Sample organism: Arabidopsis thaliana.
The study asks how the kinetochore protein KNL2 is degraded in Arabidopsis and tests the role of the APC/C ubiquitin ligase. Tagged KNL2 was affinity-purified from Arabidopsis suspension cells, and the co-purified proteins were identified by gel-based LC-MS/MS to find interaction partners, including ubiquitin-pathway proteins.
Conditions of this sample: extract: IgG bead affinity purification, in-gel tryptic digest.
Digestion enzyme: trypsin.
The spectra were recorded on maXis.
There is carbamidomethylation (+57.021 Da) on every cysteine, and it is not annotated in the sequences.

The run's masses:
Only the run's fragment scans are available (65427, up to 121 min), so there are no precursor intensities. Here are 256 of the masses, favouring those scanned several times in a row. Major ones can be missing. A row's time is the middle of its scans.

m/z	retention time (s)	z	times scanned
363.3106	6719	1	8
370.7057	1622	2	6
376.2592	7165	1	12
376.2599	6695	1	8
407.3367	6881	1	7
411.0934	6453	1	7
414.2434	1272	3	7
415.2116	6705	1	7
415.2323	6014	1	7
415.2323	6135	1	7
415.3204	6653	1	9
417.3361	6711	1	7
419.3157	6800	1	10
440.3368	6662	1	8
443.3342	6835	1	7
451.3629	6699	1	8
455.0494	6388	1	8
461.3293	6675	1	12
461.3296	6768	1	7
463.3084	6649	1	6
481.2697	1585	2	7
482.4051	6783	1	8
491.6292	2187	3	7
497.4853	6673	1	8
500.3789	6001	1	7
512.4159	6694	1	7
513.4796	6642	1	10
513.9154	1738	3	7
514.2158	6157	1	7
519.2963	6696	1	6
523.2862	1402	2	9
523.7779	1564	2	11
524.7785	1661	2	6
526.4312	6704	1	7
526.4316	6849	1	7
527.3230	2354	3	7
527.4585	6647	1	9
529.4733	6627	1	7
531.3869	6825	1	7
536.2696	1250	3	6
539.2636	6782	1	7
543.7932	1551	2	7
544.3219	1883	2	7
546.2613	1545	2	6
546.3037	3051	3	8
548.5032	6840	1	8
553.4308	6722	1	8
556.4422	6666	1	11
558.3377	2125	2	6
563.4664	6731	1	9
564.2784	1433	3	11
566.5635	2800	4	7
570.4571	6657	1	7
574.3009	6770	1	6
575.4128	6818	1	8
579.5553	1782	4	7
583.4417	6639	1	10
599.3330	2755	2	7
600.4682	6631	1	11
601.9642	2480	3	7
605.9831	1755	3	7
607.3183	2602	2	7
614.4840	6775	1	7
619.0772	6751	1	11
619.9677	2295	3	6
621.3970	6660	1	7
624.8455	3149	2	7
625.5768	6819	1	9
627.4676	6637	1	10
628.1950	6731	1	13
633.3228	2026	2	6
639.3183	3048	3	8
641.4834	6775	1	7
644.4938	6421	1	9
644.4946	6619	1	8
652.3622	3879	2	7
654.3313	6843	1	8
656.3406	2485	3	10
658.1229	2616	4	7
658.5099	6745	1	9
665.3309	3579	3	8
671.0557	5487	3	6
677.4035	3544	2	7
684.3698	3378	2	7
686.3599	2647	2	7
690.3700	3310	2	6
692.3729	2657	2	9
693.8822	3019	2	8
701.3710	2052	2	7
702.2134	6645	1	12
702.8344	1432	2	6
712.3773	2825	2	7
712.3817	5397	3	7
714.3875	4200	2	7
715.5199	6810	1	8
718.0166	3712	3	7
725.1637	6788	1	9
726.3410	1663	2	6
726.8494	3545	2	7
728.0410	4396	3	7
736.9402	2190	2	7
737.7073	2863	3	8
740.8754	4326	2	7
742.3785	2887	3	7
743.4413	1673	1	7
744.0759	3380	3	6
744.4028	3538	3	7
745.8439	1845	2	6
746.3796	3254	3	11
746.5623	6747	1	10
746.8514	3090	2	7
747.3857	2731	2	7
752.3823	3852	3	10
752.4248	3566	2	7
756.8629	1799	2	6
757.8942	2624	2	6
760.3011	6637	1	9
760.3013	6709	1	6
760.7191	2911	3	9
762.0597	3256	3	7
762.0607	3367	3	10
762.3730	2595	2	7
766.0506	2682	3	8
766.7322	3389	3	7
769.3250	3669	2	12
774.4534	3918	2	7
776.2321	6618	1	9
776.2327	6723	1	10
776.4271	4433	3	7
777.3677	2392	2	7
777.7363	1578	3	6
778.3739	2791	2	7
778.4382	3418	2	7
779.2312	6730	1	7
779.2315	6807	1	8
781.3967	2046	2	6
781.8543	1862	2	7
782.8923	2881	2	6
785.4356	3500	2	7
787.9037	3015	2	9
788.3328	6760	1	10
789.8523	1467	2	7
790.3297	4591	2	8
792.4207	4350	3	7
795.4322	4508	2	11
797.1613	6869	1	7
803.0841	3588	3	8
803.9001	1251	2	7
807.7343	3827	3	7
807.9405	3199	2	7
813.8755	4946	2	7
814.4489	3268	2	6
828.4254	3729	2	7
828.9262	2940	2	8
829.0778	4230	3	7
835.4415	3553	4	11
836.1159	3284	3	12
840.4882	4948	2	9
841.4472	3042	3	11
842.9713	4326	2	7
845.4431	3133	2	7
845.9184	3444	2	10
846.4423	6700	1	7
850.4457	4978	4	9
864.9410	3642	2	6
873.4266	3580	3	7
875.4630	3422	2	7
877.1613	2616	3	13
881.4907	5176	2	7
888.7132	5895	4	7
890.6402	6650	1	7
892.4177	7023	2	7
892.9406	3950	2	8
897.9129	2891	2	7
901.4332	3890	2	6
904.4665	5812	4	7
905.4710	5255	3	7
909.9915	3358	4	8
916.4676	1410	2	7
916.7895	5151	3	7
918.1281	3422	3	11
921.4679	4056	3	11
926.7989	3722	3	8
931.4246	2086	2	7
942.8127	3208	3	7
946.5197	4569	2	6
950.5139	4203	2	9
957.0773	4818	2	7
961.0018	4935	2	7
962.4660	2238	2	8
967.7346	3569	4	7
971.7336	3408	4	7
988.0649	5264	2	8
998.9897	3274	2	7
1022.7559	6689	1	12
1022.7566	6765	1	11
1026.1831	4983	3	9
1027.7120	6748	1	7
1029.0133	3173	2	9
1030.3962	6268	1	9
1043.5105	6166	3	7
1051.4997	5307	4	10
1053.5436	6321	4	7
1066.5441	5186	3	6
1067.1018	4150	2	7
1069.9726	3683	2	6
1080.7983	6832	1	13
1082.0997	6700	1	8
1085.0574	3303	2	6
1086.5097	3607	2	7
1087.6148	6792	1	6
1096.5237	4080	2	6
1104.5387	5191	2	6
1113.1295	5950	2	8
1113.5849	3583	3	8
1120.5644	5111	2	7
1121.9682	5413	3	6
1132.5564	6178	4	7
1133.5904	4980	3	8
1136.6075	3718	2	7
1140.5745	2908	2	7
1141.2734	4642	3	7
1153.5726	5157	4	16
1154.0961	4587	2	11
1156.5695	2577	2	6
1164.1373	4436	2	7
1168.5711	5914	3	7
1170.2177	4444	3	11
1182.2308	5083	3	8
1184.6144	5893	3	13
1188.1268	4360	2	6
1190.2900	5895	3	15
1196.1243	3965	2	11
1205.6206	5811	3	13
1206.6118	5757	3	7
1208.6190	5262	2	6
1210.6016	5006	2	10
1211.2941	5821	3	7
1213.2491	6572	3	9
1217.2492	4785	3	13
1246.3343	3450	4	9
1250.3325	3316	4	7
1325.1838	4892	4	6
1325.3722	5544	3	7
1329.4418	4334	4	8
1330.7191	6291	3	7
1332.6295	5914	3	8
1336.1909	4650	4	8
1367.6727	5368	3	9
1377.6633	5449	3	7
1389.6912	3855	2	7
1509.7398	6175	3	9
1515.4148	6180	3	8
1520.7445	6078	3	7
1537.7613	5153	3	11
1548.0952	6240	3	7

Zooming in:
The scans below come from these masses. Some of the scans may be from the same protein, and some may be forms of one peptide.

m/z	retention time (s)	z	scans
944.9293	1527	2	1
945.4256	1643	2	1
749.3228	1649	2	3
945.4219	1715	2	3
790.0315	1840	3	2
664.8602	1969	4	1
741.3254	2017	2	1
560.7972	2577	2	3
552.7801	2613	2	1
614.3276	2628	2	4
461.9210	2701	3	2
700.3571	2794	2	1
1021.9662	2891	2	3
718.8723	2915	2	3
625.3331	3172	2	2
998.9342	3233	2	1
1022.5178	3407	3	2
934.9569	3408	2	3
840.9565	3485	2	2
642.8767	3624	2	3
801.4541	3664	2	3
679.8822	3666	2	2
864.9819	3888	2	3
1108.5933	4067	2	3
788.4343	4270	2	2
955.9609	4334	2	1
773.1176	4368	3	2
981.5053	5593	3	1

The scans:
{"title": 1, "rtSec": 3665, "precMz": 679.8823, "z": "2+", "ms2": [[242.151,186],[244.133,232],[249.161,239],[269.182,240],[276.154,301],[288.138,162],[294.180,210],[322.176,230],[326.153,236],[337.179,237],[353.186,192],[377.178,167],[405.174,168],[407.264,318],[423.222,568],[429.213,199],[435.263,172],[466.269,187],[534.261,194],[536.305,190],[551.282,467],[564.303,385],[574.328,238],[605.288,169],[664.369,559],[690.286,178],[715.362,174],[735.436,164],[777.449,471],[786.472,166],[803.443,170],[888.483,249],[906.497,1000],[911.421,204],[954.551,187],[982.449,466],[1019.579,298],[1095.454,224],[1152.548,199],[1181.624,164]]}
Assignments: {"y2": 276.154, "y3": 423.222, "y4": 551.282, "y5": 664.369, "y6": 777.449, "y7": 906.497, "y8": 1019.579, "y4-NH3": 534.261, "y7-H2O": 888.483, "b3-H2O": 322.176, "b4-H2O": 435.263, "b5-H2O": 564.303, "internal-LQ": 242.151, "internal-QFE": 405.174}
Suggested sequence: EPIIEILQFEK (prob. 0.99)
Source protein: Uncharacterized protein (C24_LOCUS13025, A0A5S9XD64)

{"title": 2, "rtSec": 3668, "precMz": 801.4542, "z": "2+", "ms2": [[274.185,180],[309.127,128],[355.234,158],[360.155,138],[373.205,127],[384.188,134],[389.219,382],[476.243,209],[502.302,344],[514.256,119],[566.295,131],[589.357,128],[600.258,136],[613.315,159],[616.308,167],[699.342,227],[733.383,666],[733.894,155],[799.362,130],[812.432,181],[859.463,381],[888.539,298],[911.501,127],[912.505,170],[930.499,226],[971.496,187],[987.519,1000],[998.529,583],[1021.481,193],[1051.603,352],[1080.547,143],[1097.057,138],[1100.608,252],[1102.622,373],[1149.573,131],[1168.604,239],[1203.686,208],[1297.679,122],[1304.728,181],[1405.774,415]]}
Assignments: {"y2": 274.185, "y4": 476.243, "y8": 859.463, "y9": 930.499, "y10": 987.519, "y11": 1100.608, "b3": 389.219, "b4": 502.302, "internal-LQL": 355.234}
Suggested sequence: FLQLLGAGNLVSDVR (prob. 0.98)
Source protein: Vacuolar sorting protein 3 (VPS3, F4I312)

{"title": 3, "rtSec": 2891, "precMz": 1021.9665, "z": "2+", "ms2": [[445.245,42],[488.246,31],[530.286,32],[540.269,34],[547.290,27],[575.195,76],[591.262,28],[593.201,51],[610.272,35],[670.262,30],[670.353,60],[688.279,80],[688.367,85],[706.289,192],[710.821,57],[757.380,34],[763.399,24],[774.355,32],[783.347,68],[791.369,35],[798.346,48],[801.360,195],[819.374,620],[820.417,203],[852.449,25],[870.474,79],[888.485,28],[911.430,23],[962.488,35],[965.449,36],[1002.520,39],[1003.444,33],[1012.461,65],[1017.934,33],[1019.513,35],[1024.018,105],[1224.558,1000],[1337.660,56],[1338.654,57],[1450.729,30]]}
Assignments: {"y6": 610.272, "y8": 798.346, "y9": 911.430, "y12": 1224.558, "y14": 1450.729, "b6": 593.201, "b7": 706.289, "b8": 819.374, "b10": 1003.444, "b6-H2O": 575.195, "b7-H2O": 688.279, "b8-H2O": 801.360}
Suggested sequence: DSSSTDLLPSEISTDSSSSK (prob. 0.90)
Source protein: Vacuolar sorting protein 3 (VPS3, F4I312)

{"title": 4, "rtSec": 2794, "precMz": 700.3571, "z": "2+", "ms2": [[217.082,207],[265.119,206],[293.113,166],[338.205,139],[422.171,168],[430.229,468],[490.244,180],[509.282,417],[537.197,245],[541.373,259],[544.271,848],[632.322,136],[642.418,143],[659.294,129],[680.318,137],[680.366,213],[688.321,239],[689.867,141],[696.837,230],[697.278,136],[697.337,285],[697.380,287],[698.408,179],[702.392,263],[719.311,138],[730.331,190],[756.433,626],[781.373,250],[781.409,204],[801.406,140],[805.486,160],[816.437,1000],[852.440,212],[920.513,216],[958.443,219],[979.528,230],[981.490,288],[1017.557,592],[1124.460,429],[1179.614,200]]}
Assignments: {"y5": 680.366, "y6": 781.409, "y7": 852.440, "y8": 981.490}
Suggested sequence: IASFEATLEQYK (prob. 0.80)
Source protein: Condensin-1 complex subunit CAP-D2 (CAP-D2, A0A1I9LM04), if the peptide is right
Probably co-isolated: SEYPDYTPLLAK (2+, m/z 698.85): b2 217.082, y5 541.373, y6 642.418, y7 805.486, y8 920.513, y9 1017.557

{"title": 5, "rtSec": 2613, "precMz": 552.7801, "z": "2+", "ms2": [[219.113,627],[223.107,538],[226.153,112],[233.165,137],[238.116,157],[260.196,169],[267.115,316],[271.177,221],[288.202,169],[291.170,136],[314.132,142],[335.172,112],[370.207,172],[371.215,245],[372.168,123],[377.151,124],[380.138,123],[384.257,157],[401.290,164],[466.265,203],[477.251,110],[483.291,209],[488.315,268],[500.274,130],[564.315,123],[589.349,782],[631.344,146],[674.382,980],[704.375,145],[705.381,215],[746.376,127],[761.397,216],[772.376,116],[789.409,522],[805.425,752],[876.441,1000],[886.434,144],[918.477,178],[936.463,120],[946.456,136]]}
Assignments: {"y2": 288.202, "y3": 401.290, "y4": 488.315, "y6": 674.382, "y7": 789.409, "y8": 876.441, "y2-NH3": 271.177, "y3-NH3": 384.257, "y7-NH3": 772.376}
Suggested sequence: DLSDGESILR (prob. 0.99)
Source protein: Uncharacterized protein (C24_LOCUS13025, A0A5S9XD64)

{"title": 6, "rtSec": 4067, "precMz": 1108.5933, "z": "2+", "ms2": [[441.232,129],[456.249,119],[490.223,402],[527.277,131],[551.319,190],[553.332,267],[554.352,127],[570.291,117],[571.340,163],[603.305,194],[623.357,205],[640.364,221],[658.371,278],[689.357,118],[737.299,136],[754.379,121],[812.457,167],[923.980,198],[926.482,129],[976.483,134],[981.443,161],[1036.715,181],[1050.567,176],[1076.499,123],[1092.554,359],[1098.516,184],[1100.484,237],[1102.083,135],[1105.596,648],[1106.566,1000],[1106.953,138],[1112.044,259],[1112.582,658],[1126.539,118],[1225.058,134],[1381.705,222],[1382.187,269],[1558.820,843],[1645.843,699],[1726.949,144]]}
Assignments: {"y4": 490.223, "y5": 603.305, "y15": 1645.843, "b6": 571.340, "b7": 658.371, "b17": 1726.949, "b6-H2O": 553.332, "b7-H2O": 640.364}
Suggested sequence: LASVSLSPSPVESIFVLGEER (prob. 0.60)
Source protein: Vacuolar sorting protein 3 (VPS3, F4I312), if the peptide is right

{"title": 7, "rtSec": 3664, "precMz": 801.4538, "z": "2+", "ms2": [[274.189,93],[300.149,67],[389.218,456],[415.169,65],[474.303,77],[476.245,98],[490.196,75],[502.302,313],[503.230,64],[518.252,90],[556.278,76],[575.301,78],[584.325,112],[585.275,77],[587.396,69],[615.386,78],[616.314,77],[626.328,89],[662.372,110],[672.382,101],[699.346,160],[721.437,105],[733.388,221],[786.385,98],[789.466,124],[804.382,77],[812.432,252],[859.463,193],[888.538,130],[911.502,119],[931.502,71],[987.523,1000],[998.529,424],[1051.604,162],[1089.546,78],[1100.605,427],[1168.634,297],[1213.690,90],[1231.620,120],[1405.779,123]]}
Same precursor as scan 2 and at about the same time. Shared peaks include that scan's b3, b4, y2, y4, y8, y10 and y11.
Assignments: {"y2": 274.189, "y4": 476.245, "y8": 859.463, "y10": 987.523, "y11": 1100.605, "b3": 389.218, "b4": 502.302, "b5": 615.386, "b12": 1213.690, "y13-H2O^2+": 662.372}
Suggested sequence: FLQLLGAGNLVSDVR (prob. 0.99)
Source protein: Vacuolar sorting protein 3 (VPS3, F4I312)

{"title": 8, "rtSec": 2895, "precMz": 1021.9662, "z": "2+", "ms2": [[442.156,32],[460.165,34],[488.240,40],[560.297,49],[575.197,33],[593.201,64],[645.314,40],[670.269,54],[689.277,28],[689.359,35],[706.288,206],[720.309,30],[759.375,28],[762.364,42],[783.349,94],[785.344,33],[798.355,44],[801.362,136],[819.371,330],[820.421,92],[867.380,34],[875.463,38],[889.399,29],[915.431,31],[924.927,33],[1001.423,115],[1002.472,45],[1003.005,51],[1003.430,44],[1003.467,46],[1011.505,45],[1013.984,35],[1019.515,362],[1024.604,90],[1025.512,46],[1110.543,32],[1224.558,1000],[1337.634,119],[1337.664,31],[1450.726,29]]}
The same precursor as scan 3 and at about the same time. The peaks in common include that scan's b6, b7, b8, b10, y8, y12 and y14.
Assignments: {"y8": 798.355, "y12": 1224.558, "y13": 1337.634, "y14": 1450.726, "b6": 593.201, "b7": 706.288, "b8": 819.371, "b10": 1003.467, "b5-H2O": 460.165, "b6-H2O": 575.197, "b8-H2O": 801.362}
Suggested sequence: DSSSTDLLPSEISTDSSSSK (prob. 0.90)
Source protein: Vacuolar sorting protein 3 (VPS3, F4I312)

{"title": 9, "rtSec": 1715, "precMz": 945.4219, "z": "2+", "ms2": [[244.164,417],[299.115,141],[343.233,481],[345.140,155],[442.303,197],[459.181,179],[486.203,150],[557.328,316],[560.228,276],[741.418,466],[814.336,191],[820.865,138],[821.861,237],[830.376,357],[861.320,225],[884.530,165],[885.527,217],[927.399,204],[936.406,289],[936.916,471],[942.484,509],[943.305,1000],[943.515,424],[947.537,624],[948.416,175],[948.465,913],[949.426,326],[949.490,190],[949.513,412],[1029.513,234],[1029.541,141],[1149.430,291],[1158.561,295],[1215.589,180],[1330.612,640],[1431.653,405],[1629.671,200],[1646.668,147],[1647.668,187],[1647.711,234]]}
Assignments: {"y2": 244.164, "y3": 343.233, "y4": 442.303, "y5": 557.328, "y7": 741.418, "y9": 942.484, "y10": 1029.513, "y11": 1158.561, "y12": 1215.589, "y13": 1330.612, "y14": 1431.653, "y16^2+": 830.376, "b3": 345.140, "b4": 459.181, "b5": 560.228, "b8": 861.320, "b11": 1149.430, "b16": 1646.668, "y16-NH3^2+": 821.861, "b16-NH3": 1629.671, "precursor-H2O^2+": 936.406, "precursor-NH3^2+": 936.916, "b16 isotope": 1647.668}
Suggested sequence: TENNTN(deam)GESSNPSDVVPK (prob. 0.99)
Source protein: Uncharacterized protein (C24_LOCUS13025, A0A5S9XD64)

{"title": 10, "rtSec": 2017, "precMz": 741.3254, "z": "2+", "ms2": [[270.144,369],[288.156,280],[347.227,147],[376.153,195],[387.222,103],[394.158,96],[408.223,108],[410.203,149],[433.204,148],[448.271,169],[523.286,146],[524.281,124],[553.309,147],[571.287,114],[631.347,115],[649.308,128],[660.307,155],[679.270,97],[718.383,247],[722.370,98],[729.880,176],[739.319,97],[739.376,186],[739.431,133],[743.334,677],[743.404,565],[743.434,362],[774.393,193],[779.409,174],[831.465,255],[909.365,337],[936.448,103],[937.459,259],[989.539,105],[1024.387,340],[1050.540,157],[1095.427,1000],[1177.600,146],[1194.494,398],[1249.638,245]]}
Assignments: {"y3": 433.204, "y5": 679.270, "y7": 909.365, "y8": 1024.387, "y9": 1095.427, "y10": 1194.494, "b3": 288.156, "b4": 387.222, "b3-H2O": 270.144}
Suggested sequence: SSLVADTEMDEER (prob. 0.99)
Source protein: Uncharacterized protein (C24_LOCUS13025, A0A5S9XD64)

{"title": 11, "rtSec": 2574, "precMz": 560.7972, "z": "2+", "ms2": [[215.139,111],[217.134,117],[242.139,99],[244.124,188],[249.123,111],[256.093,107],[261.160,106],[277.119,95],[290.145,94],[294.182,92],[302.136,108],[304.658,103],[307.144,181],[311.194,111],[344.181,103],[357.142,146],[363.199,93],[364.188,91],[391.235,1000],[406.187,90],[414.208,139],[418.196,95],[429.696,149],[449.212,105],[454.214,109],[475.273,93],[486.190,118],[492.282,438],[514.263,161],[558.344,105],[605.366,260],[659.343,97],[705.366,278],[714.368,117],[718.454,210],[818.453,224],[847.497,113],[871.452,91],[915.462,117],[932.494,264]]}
Assignments: {"y2": 294.182, "y3": 391.235, "y4": 492.282, "y5": 605.366, "y6": 718.454, "y7": 847.497, "b3-H2O": 256.093, "internal-TEI": 344.181}
Suggested sequence: GDTEIITPFK (prob. 0.99)
Source protein: Uncharacterized protein (C24_LOCUS13025, A0A5S9XD64)

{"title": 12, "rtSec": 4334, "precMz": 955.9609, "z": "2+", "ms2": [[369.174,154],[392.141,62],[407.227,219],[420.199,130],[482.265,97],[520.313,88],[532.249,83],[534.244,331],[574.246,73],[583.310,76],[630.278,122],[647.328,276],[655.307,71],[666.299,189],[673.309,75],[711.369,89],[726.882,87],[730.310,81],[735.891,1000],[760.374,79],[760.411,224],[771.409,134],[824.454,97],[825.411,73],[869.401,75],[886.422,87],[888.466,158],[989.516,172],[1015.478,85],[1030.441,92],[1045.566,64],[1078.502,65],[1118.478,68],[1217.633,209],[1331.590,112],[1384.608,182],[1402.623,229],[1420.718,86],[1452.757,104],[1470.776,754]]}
Assignments: {"y3": 407.227, "y4": 520.313, "y12": 1420.718, "b3": 392.141}
Suggested sequence: (ac)-FSDVSEEQGWIAIPYK (prob. 0.40)
Source protein: Uncharacterized protein (C24_LOCUS13025, A0A5S9XD64), if the peptide is right

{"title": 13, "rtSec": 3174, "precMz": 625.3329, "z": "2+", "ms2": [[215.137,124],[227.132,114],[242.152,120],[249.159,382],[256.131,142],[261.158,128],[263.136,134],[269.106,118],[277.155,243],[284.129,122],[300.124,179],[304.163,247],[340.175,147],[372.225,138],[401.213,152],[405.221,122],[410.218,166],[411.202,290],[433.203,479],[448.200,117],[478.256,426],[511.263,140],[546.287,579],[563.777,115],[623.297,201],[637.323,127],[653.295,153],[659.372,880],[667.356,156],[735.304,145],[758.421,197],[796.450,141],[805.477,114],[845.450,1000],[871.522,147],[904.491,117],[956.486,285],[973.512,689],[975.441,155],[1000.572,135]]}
Assignments: {"y2": 304.163, "y3": 433.203, "y4": 546.287, "y5": 659.372, "y6": 845.450, "y7": 973.512, "b2": 277.155, "b3": 405.221, "y7-NH3": 956.486, "y7-H2O^2+": 478.256, "a2": 249.159, "internal-LQ": 242.152}
Suggested sequence: YLQWLIEER (prob. 0.99)
Source protein: a variant or close relative of Vacuolar sorting protein 3 (VPS3, F4I312)

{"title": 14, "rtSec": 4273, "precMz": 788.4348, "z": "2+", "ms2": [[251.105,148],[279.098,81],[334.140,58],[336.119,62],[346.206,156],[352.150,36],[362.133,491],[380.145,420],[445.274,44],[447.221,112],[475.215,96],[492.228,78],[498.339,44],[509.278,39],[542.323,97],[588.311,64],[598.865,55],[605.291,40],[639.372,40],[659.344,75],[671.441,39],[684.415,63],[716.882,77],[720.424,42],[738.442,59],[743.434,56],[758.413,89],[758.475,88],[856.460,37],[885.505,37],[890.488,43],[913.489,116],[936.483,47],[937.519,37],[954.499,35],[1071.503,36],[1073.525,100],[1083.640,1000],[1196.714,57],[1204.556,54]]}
Assignments: {"y3": 346.206, "y4": 445.274, "y6": 671.441, "y7": 758.475, "y10": 1083.640, "y10^2+": 542.323, "y11": 1196.714, "y11^2+": 598.865, "b2": 279.098, "b3": 380.145, "b3-H2O": 362.133, "b4-H2O": 475.215, "a2": 251.105, "a3": 352.150, "internal-PDLSLL": 639.372}
Suggested sequence: DYTLPDLSLLVAQK (prob. 0.99)
Source protein: Polypyrimidine tract-binding protein homolog 1 (PTB, Q9MAC5)

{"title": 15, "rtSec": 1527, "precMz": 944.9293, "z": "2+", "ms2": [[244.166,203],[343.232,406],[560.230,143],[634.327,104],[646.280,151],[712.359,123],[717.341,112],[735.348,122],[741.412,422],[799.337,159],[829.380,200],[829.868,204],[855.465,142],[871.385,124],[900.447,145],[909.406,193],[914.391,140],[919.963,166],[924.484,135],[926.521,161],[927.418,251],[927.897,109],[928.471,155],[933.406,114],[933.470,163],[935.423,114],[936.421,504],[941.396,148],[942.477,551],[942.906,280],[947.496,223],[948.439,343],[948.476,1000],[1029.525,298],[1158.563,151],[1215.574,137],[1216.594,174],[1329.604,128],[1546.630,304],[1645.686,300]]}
Relative to scan 9, the neutral mass is about 0.99 Da lighter. Recurring here: scan 9's b5, y2, y3, y7, y9, y10, y11 and y12. Moved by the same mass: scan 9's b16 to 1645.686, y13 to 1329.604.
Assignments: {"y2": 244.166, "y3": 343.232, "y7": 741.412, "y8": 855.465, "y9": 942.477, "y10": 1029.525, "y11": 1158.563, "y12": 1215.574, "y13": 1329.604, "b5": 560.230, "b15": 1546.630, "b16": 1645.686, "y9-H2O": 924.484, "precursor-NH3^2+": 936.421}
Suggested sequence: TENNTNGESSNPSDVVPK (prob. 0.99)
Source protein: Uncharacterized protein (C24_LOCUS13025, A0A5S9XD64)

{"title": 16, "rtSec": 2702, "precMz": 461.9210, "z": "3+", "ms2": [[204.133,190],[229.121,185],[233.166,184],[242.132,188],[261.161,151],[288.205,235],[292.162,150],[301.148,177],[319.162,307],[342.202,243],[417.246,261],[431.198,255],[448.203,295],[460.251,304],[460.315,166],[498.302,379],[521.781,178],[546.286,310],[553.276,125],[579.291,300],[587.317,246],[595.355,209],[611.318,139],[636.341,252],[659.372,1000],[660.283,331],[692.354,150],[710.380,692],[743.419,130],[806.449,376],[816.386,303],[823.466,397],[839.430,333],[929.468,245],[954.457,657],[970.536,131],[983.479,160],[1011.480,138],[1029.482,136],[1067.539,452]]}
Assignments: none made
Suggested sequence: no reliable match

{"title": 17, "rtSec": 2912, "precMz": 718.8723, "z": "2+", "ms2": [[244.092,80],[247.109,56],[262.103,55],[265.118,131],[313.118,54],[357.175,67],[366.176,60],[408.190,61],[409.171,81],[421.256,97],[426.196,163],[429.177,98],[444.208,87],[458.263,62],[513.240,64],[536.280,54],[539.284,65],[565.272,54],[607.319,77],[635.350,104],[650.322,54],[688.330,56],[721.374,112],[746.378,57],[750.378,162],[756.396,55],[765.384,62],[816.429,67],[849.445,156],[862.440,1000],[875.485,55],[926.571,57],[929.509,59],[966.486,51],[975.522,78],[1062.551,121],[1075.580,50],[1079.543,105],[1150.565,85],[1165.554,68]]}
Assignments: {"y4": 565.272, "y6": 765.384, "y7": 862.440, "y8": 975.522, "y9": 1062.551, "b3": 262.103, "b3-H2O": 244.092, "b4-H2O": 357.175, "b5-H2O": 444.208, "internal-PTVNFE": 688.330}
Suggested sequence: SSSLSLPTVNFER (prob. 0.99)
Source protein: Uncharacterized protein (C24_LOCUS13025, A0A5S9XD64)

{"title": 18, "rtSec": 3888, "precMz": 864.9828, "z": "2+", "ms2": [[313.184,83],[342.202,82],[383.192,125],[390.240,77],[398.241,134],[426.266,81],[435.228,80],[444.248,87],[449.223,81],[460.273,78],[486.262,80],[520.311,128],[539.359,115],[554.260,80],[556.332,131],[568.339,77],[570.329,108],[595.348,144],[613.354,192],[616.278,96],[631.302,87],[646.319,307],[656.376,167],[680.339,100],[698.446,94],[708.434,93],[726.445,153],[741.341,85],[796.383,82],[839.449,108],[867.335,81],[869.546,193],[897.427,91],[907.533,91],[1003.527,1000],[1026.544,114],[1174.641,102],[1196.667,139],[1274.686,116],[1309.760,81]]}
Assignments: {"y6": 646.319, "y9": 1003.527, "y12": 1274.686, "b3": 342.202, "b5": 556.332, "b6": 613.354, "b7": 726.445, "b6-H2O": 595.348, "b7-H2O": 708.434, "a7": 698.446}
Suggested sequence: LVEITGIPFLPTPM(ox)GK (prob. 0.90)
Source protein: 2-hydroxyacyl-CoA lyase (HACL, Q9LF46)

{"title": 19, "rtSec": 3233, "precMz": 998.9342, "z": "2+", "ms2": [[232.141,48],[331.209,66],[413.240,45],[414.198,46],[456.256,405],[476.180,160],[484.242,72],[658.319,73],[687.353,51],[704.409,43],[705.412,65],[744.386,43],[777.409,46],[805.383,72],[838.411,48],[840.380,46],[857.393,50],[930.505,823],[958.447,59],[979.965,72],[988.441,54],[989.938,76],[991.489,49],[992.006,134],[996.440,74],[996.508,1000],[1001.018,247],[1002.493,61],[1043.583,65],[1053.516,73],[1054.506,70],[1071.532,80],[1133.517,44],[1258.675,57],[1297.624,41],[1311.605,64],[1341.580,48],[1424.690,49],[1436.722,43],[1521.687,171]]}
Assignments: {"y4": 456.256, "y6": 658.319, "y7": 805.383, "y13": 1521.687, "b5": 476.180}
Suggested sequence: AGMDTPVDEEFFSDPPSR (prob. 0.60)
Source protein: Vacuolar sorting protein 3 (VPS3, F4I312), if the peptide is right

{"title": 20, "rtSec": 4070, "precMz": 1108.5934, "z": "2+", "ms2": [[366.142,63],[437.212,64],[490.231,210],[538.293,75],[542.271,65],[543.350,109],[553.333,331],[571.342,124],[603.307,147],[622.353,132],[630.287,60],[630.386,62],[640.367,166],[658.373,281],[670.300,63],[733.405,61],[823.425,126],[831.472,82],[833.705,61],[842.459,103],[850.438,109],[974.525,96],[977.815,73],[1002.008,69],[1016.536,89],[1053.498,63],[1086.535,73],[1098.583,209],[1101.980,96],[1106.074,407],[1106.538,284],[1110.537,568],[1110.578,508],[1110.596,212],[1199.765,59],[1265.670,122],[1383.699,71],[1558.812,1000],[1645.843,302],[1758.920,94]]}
Assignments: {"y4": 490.231, "y5": 603.307, "y14": 1558.812, "y15": 1645.843, "y15^2+": 823.425, "y16": 1758.920, "y19^2+": 1016.536, "b6": 571.342, "b7": 658.373, "b9": 842.459, "b6-H2O": 553.333, "b7-H2O": 640.367, "a6": 543.350}
Suggested sequence: LASVSLSPSPVESIFVLGEER (prob. 0.90)
Source protein: Vacuolar sorting protein 3 (VPS3, F4I312)

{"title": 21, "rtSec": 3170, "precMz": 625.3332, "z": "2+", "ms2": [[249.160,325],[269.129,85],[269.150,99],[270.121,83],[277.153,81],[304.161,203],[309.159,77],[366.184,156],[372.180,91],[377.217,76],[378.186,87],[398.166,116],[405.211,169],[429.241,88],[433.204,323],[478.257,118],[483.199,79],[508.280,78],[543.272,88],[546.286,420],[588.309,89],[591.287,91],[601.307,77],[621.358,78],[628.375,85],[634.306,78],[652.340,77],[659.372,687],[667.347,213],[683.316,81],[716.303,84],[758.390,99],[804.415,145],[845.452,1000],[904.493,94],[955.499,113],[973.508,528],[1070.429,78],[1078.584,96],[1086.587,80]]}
The same precursor as scan 13 and at about the same time. Recurring here: that scan's b2, b3, y2, y3, y4, y5, y6 and y7.
Assignments: {"y2": 304.161, "y3": 433.204, "y4": 546.286, "y5": 659.372, "y6": 845.452, "y7": 973.508, "y8": 1086.587, "b2": 277.153, "b3": 405.211, "b4": 591.287, "y7-H2O": 955.499, "y7-H2O^2+": 478.257, "a2": 249.160, "a3": 377.217}
Suggested sequence: YLQWLIEER (prob. 0.99)
Source protein: a variant or close relative of Vacuolar sorting protein 3 (VPS3, F4I312)

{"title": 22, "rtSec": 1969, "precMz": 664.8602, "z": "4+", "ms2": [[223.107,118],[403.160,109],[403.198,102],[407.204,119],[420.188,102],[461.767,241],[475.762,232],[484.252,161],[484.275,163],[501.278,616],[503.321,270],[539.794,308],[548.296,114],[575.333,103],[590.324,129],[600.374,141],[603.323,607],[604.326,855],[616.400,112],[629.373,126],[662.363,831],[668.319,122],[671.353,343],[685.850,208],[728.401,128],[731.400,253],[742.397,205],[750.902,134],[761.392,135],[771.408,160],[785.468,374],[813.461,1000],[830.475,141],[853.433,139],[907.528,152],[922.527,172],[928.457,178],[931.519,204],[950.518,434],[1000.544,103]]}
Assignments: {"y5": 501.278, "y6": 629.373, "y10": 1000.544, "b8": 928.457, "b12^2+": 662.363, "y5-NH3": 484.252, "y15-H2O^2+": 742.397, "internal-PAFS": 403.198}
Suggested sequence: KGEEHSFIVKPAFSVGSNLKPSAAR (prob. 0.60)
Source protein: Uncharacterized protein (C24_LOCUS13025, A0A5S9XD64), if the peptide is right

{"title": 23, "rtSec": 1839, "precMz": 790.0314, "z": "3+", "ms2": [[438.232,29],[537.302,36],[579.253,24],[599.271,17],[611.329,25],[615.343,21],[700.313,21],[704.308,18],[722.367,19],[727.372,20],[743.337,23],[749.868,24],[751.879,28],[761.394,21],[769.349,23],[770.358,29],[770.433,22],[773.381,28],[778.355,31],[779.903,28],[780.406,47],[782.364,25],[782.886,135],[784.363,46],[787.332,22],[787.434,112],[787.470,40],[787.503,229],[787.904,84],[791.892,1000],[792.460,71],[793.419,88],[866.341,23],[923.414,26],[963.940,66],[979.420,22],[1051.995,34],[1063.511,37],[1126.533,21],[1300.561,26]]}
Assignments: {"y13^2+": 751.879, "y18^2+": 1051.995, "b7": 866.341, "y7-NH3": 787.434, "precursor-NH3^3+": 784.363}
Suggested sequence: HQDQDQNPENDKDPYGNLLK (prob. 0.60)
Source protein: Uncharacterized protein (C24_LOCUS13025, A0A5S9XD64), if the peptide is right

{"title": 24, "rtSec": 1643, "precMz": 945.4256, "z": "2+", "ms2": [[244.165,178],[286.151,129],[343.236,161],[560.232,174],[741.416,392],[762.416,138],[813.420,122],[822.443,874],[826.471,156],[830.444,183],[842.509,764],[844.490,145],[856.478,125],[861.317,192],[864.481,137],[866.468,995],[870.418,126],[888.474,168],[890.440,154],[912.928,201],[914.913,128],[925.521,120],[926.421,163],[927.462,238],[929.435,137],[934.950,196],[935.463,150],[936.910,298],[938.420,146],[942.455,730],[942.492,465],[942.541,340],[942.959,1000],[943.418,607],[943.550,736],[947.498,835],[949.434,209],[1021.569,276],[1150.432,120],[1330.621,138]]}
Same precursor as scan 9. Shared peaks include scan 9's b5, b8, y2, y3, y7, y9 and y13.
Assignments: {"y2": 244.165, "y3": 343.236, "y7": 741.416, "y9": 942.492, "y13": 1330.621, "b5": 560.232, "b8": 861.317, "precursor-NH3^2+": 936.910}
Suggested sequence: TENNTN(deam)GESSNPSDVVPK (prob. 0.65)
Source protein: Uncharacterized protein (C24_LOCUS13025, A0A5S9XD64), if the peptide is right

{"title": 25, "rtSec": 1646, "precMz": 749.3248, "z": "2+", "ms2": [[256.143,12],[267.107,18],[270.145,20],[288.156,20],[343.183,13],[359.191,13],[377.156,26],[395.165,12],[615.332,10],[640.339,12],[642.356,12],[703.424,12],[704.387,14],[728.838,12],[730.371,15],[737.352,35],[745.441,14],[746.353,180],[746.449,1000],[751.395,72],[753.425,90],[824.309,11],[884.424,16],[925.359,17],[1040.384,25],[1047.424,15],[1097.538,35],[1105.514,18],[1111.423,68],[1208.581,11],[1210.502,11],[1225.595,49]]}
Relative to scan 10, the neutral mass is about 16.00 Da heavier. The peaks in common include scan 10's b3. Shifted by that mass: that scan's y7 to 925.359, y8 to 1040.384, y9 to 1111.423, y10 to 1210.502.
Assignments: {"y6": 824.309, "y7": 925.359, "y8": 1040.384, "y9": 1111.423, "y10": 1210.502, "b3": 288.156, "b3-H2O": 270.145, "b10-H2O": 1047.424}
Suggested sequence: SSLVADTEM(ox)DEER (prob. 0.90)
Source protein: Uncharacterized protein (C24_LOCUS13025, A0A5S9XD64)

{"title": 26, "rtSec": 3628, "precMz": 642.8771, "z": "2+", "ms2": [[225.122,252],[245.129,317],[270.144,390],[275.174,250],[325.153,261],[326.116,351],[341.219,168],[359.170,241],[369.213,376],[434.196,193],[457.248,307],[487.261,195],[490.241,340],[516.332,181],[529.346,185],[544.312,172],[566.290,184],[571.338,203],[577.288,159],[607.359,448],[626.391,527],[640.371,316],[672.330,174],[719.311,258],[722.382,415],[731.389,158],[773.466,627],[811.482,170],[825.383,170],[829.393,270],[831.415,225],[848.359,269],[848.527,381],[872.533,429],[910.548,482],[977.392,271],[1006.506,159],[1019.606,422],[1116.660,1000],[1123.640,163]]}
Assignments: {"y4": 529.346, "y6": 773.466, "y7": 872.533, "y8": 1019.606, "y9": 1116.660, "y10^2+": 607.359}
Suggested sequence: APPFVFPQILR (prob. 0.99)
Source protein: Condensin-1 complex subunit CAP-D2 (CAP-D2, A0A1I9LM04)

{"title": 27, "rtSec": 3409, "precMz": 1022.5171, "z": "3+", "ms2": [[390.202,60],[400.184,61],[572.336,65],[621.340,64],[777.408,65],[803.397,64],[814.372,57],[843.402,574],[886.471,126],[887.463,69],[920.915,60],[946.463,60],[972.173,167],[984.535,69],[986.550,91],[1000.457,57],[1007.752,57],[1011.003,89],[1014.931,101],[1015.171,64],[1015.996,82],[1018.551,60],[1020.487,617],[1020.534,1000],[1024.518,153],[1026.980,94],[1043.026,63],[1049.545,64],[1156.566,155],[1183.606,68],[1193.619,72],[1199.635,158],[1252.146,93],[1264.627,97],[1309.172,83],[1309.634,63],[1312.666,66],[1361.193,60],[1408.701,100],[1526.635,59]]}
Assignments: none made
Suggested sequence: unknown

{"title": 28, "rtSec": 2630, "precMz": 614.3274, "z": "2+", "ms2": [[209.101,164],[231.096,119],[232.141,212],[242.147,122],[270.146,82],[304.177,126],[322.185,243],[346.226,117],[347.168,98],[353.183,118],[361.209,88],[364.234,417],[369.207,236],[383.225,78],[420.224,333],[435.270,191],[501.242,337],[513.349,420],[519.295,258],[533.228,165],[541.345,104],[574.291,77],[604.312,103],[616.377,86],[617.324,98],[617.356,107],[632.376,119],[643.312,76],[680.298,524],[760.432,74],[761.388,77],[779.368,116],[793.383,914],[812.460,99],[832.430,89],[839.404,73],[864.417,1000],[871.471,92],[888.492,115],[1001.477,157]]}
Assignments: none made
Suggested sequence: unassigned

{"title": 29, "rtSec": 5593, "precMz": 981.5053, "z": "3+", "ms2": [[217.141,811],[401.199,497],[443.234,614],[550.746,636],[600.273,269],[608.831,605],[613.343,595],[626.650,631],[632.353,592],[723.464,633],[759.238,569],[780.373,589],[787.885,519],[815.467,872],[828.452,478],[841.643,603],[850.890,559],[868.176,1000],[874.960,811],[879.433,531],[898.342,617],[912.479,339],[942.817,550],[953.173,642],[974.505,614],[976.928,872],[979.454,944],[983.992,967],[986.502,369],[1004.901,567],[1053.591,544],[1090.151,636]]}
Assignments: none made
Suggested sequence: no confident match

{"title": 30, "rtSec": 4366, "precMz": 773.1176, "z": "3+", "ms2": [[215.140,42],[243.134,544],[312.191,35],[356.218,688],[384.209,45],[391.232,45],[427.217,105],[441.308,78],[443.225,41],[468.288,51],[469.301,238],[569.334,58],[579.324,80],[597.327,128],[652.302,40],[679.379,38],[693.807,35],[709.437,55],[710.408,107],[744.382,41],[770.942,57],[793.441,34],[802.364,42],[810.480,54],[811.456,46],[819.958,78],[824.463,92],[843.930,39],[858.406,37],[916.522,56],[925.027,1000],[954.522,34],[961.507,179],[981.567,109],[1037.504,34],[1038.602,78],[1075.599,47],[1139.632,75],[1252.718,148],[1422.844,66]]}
Assignments: {"y4": 468.288, "y6": 709.437, "y7": 810.480, "y9": 1038.602, "y10": 1139.632, "y11": 1252.718, "y13": 1422.844, "y15^2+": 819.958, "y17^2+": 925.027, "y18^2+": 981.567, "b2": 243.134, "b3": 356.218, "b4": 469.301, "y5-NH3": 579.324, "y17-NH3^2+": 916.522, "a2": 215.140, "a4": 441.308, "internal-PLT": 312.191, "internal-PLTD": 427.217, "internal-PLTDGI": 597.327}
Suggested sequence: LELLPLTDGIITLDTLQIHAK (prob. 0.99)
Source protein: Uncharacterized protein (C24_LOCUS13025, A0A5S9XD64)

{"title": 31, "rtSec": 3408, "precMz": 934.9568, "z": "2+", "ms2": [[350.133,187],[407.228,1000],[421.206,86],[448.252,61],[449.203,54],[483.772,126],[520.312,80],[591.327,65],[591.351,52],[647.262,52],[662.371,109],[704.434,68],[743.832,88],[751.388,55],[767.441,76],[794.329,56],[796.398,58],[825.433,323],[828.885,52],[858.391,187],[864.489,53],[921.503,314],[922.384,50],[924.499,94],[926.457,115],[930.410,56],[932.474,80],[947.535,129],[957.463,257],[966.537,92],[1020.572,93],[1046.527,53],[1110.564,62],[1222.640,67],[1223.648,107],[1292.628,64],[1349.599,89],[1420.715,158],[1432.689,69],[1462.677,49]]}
Assignments: {"y3": 407.228, "y4": 520.312, "y5": 591.351, "y6": 704.434, "y8": 947.535, "y12": 1420.715, "b3": 350.133, "b4": 449.203, "b7": 794.329, "b8": 922.384, "b12": 1349.599, "b13": 1462.677, "y13-H2O^2+": 751.388, "b6-H2O": 647.262, "a4": 421.206}
Suggested sequence: FSDVSEEQGWIAIPYK (prob. 0.99)
Source protein: Uncharacterized protein (C24_LOCUS13025, A0A5S9XD64)

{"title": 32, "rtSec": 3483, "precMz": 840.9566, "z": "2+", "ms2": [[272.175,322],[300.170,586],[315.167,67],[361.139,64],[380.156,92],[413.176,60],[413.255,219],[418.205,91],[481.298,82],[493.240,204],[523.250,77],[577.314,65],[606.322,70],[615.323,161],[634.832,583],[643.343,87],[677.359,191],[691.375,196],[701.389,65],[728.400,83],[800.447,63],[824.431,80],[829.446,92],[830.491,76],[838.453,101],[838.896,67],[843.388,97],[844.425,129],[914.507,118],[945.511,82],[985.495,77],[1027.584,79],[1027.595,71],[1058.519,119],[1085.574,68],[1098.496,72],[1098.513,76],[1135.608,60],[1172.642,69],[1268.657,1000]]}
Assignments: {"y2": 272.175, "y5": 615.323, "y6": 728.400, "y7": 829.446, "y9": 1058.519, "y11": 1268.657, "y11^2+": 634.832, "y12^2+": 691.375, "b2": 300.170, "b3": 413.255, "b10-H2O": 1135.608}
Suggested sequence: WLIPLDNTISQQPR (prob. 0.99)
Source protein: Uncharacterized protein (C24_LOCUS13025, A0A5S9XD64)

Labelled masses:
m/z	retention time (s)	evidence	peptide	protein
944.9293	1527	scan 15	TENNTNGESSNPSDVVPK	Uncharacterized protein (A0A5S9XD64)
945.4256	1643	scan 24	TENNTN(deam)GESSNPSDVVPK (uncertain)	Uncharacterized protein (A0A5S9XD64), if the peptide is right
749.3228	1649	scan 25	SSLVADTEM(ox)DEER	Uncharacterized protein (A0A5S9XD64)
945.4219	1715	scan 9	TENNTN(deam)GESSNPSDVVPK	Uncharacterized protein (A0A5S9XD64)
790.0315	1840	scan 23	HQDQDQNPENDKDPYGNLLK (uncertain)	Uncharacterized protein (A0A5S9XD64), if the peptide is right
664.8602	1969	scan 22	KGEEHSFIVKPAFSVGSNLKPSAAR (uncertain)	Uncharacterized protein (A0A5S9XD64), if the peptide is right
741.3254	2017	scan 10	SSLVADTEMDEER	Uncharacterized protein (A0A5S9XD64)
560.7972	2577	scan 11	GDTEIITPFK	Uncharacterized protein (A0A5S9XD64)
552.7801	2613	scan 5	DLSDGESILR	Uncharacterized protein (A0A5S9XD64)
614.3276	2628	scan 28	not assigned	-
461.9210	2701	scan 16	not assigned	-
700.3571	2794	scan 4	IASFEATLEQYK (uncertain)	CAP-D2, if the peptide is right
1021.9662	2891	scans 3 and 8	DSSSTDLLPSEISTDSSSSK	VPS3
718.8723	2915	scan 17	SSSLSLPTVNFER	Uncharacterized protein (A0A5S9XD64)
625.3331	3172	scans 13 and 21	YLQWLIEER	a variant or close relative of VPS3
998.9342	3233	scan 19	AGMDTPVDEEFFSDPPSR (uncertain)	VPS3, if the peptide is right
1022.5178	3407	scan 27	not assigned	-
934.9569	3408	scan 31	FSDVSEEQGWIAIPYK	Uncharacterized protein (A0A5S9XD64)
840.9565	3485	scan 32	WLIPLDNTISQQPR	Uncharacterized protein (A0A5S9XD64)
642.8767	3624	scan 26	APPFVFPQILR	CAP-D2
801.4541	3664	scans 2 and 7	FLQLLGAGNLVSDVR	VPS3
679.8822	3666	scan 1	EPIIEILQFEK	Uncharacterized protein (A0A5S9XD64)
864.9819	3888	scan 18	LVEITGIPFLPTPM(ox)GK	HACL
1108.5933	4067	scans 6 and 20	LASVSLSPSPVESIFVLGEER	VPS3
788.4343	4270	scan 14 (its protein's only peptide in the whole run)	DYTLPDLSLLVAQK	PTB (rests on one peptide)
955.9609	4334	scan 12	(ac)-FSDVSEEQGWIAIPYK (only a guess)	Uncharacterized protein (A0A5S9XD64), if the peptide is right
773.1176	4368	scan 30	LELLPLTDGIITLDTLQIHAK	Uncharacterized protein (A0A5S9XD64)
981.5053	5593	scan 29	not assigned	-

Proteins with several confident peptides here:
- Scans 1, 5, 9, 10, 11, 15, 17, 25, 30, 31 and 32: 9 peptides of Uncharacterized protein (C24_LOCUS13025, A0A5S9XD64). These scans cover residues 85-100, 140-149, 207-216, 252-264, 319-329, 350-363, 591-603, 747-764 and 793-813 of its 838 residues. Scans 12, 22, 23 and 24 may belong here too.
- Scans 2, 3, 7, 8, 13, 20 and 21: 4 peptides of Vacuolar sorting protein 3 (VPS3, F4I312) or of its close relatives. Scans 6 and 19 may belong here too.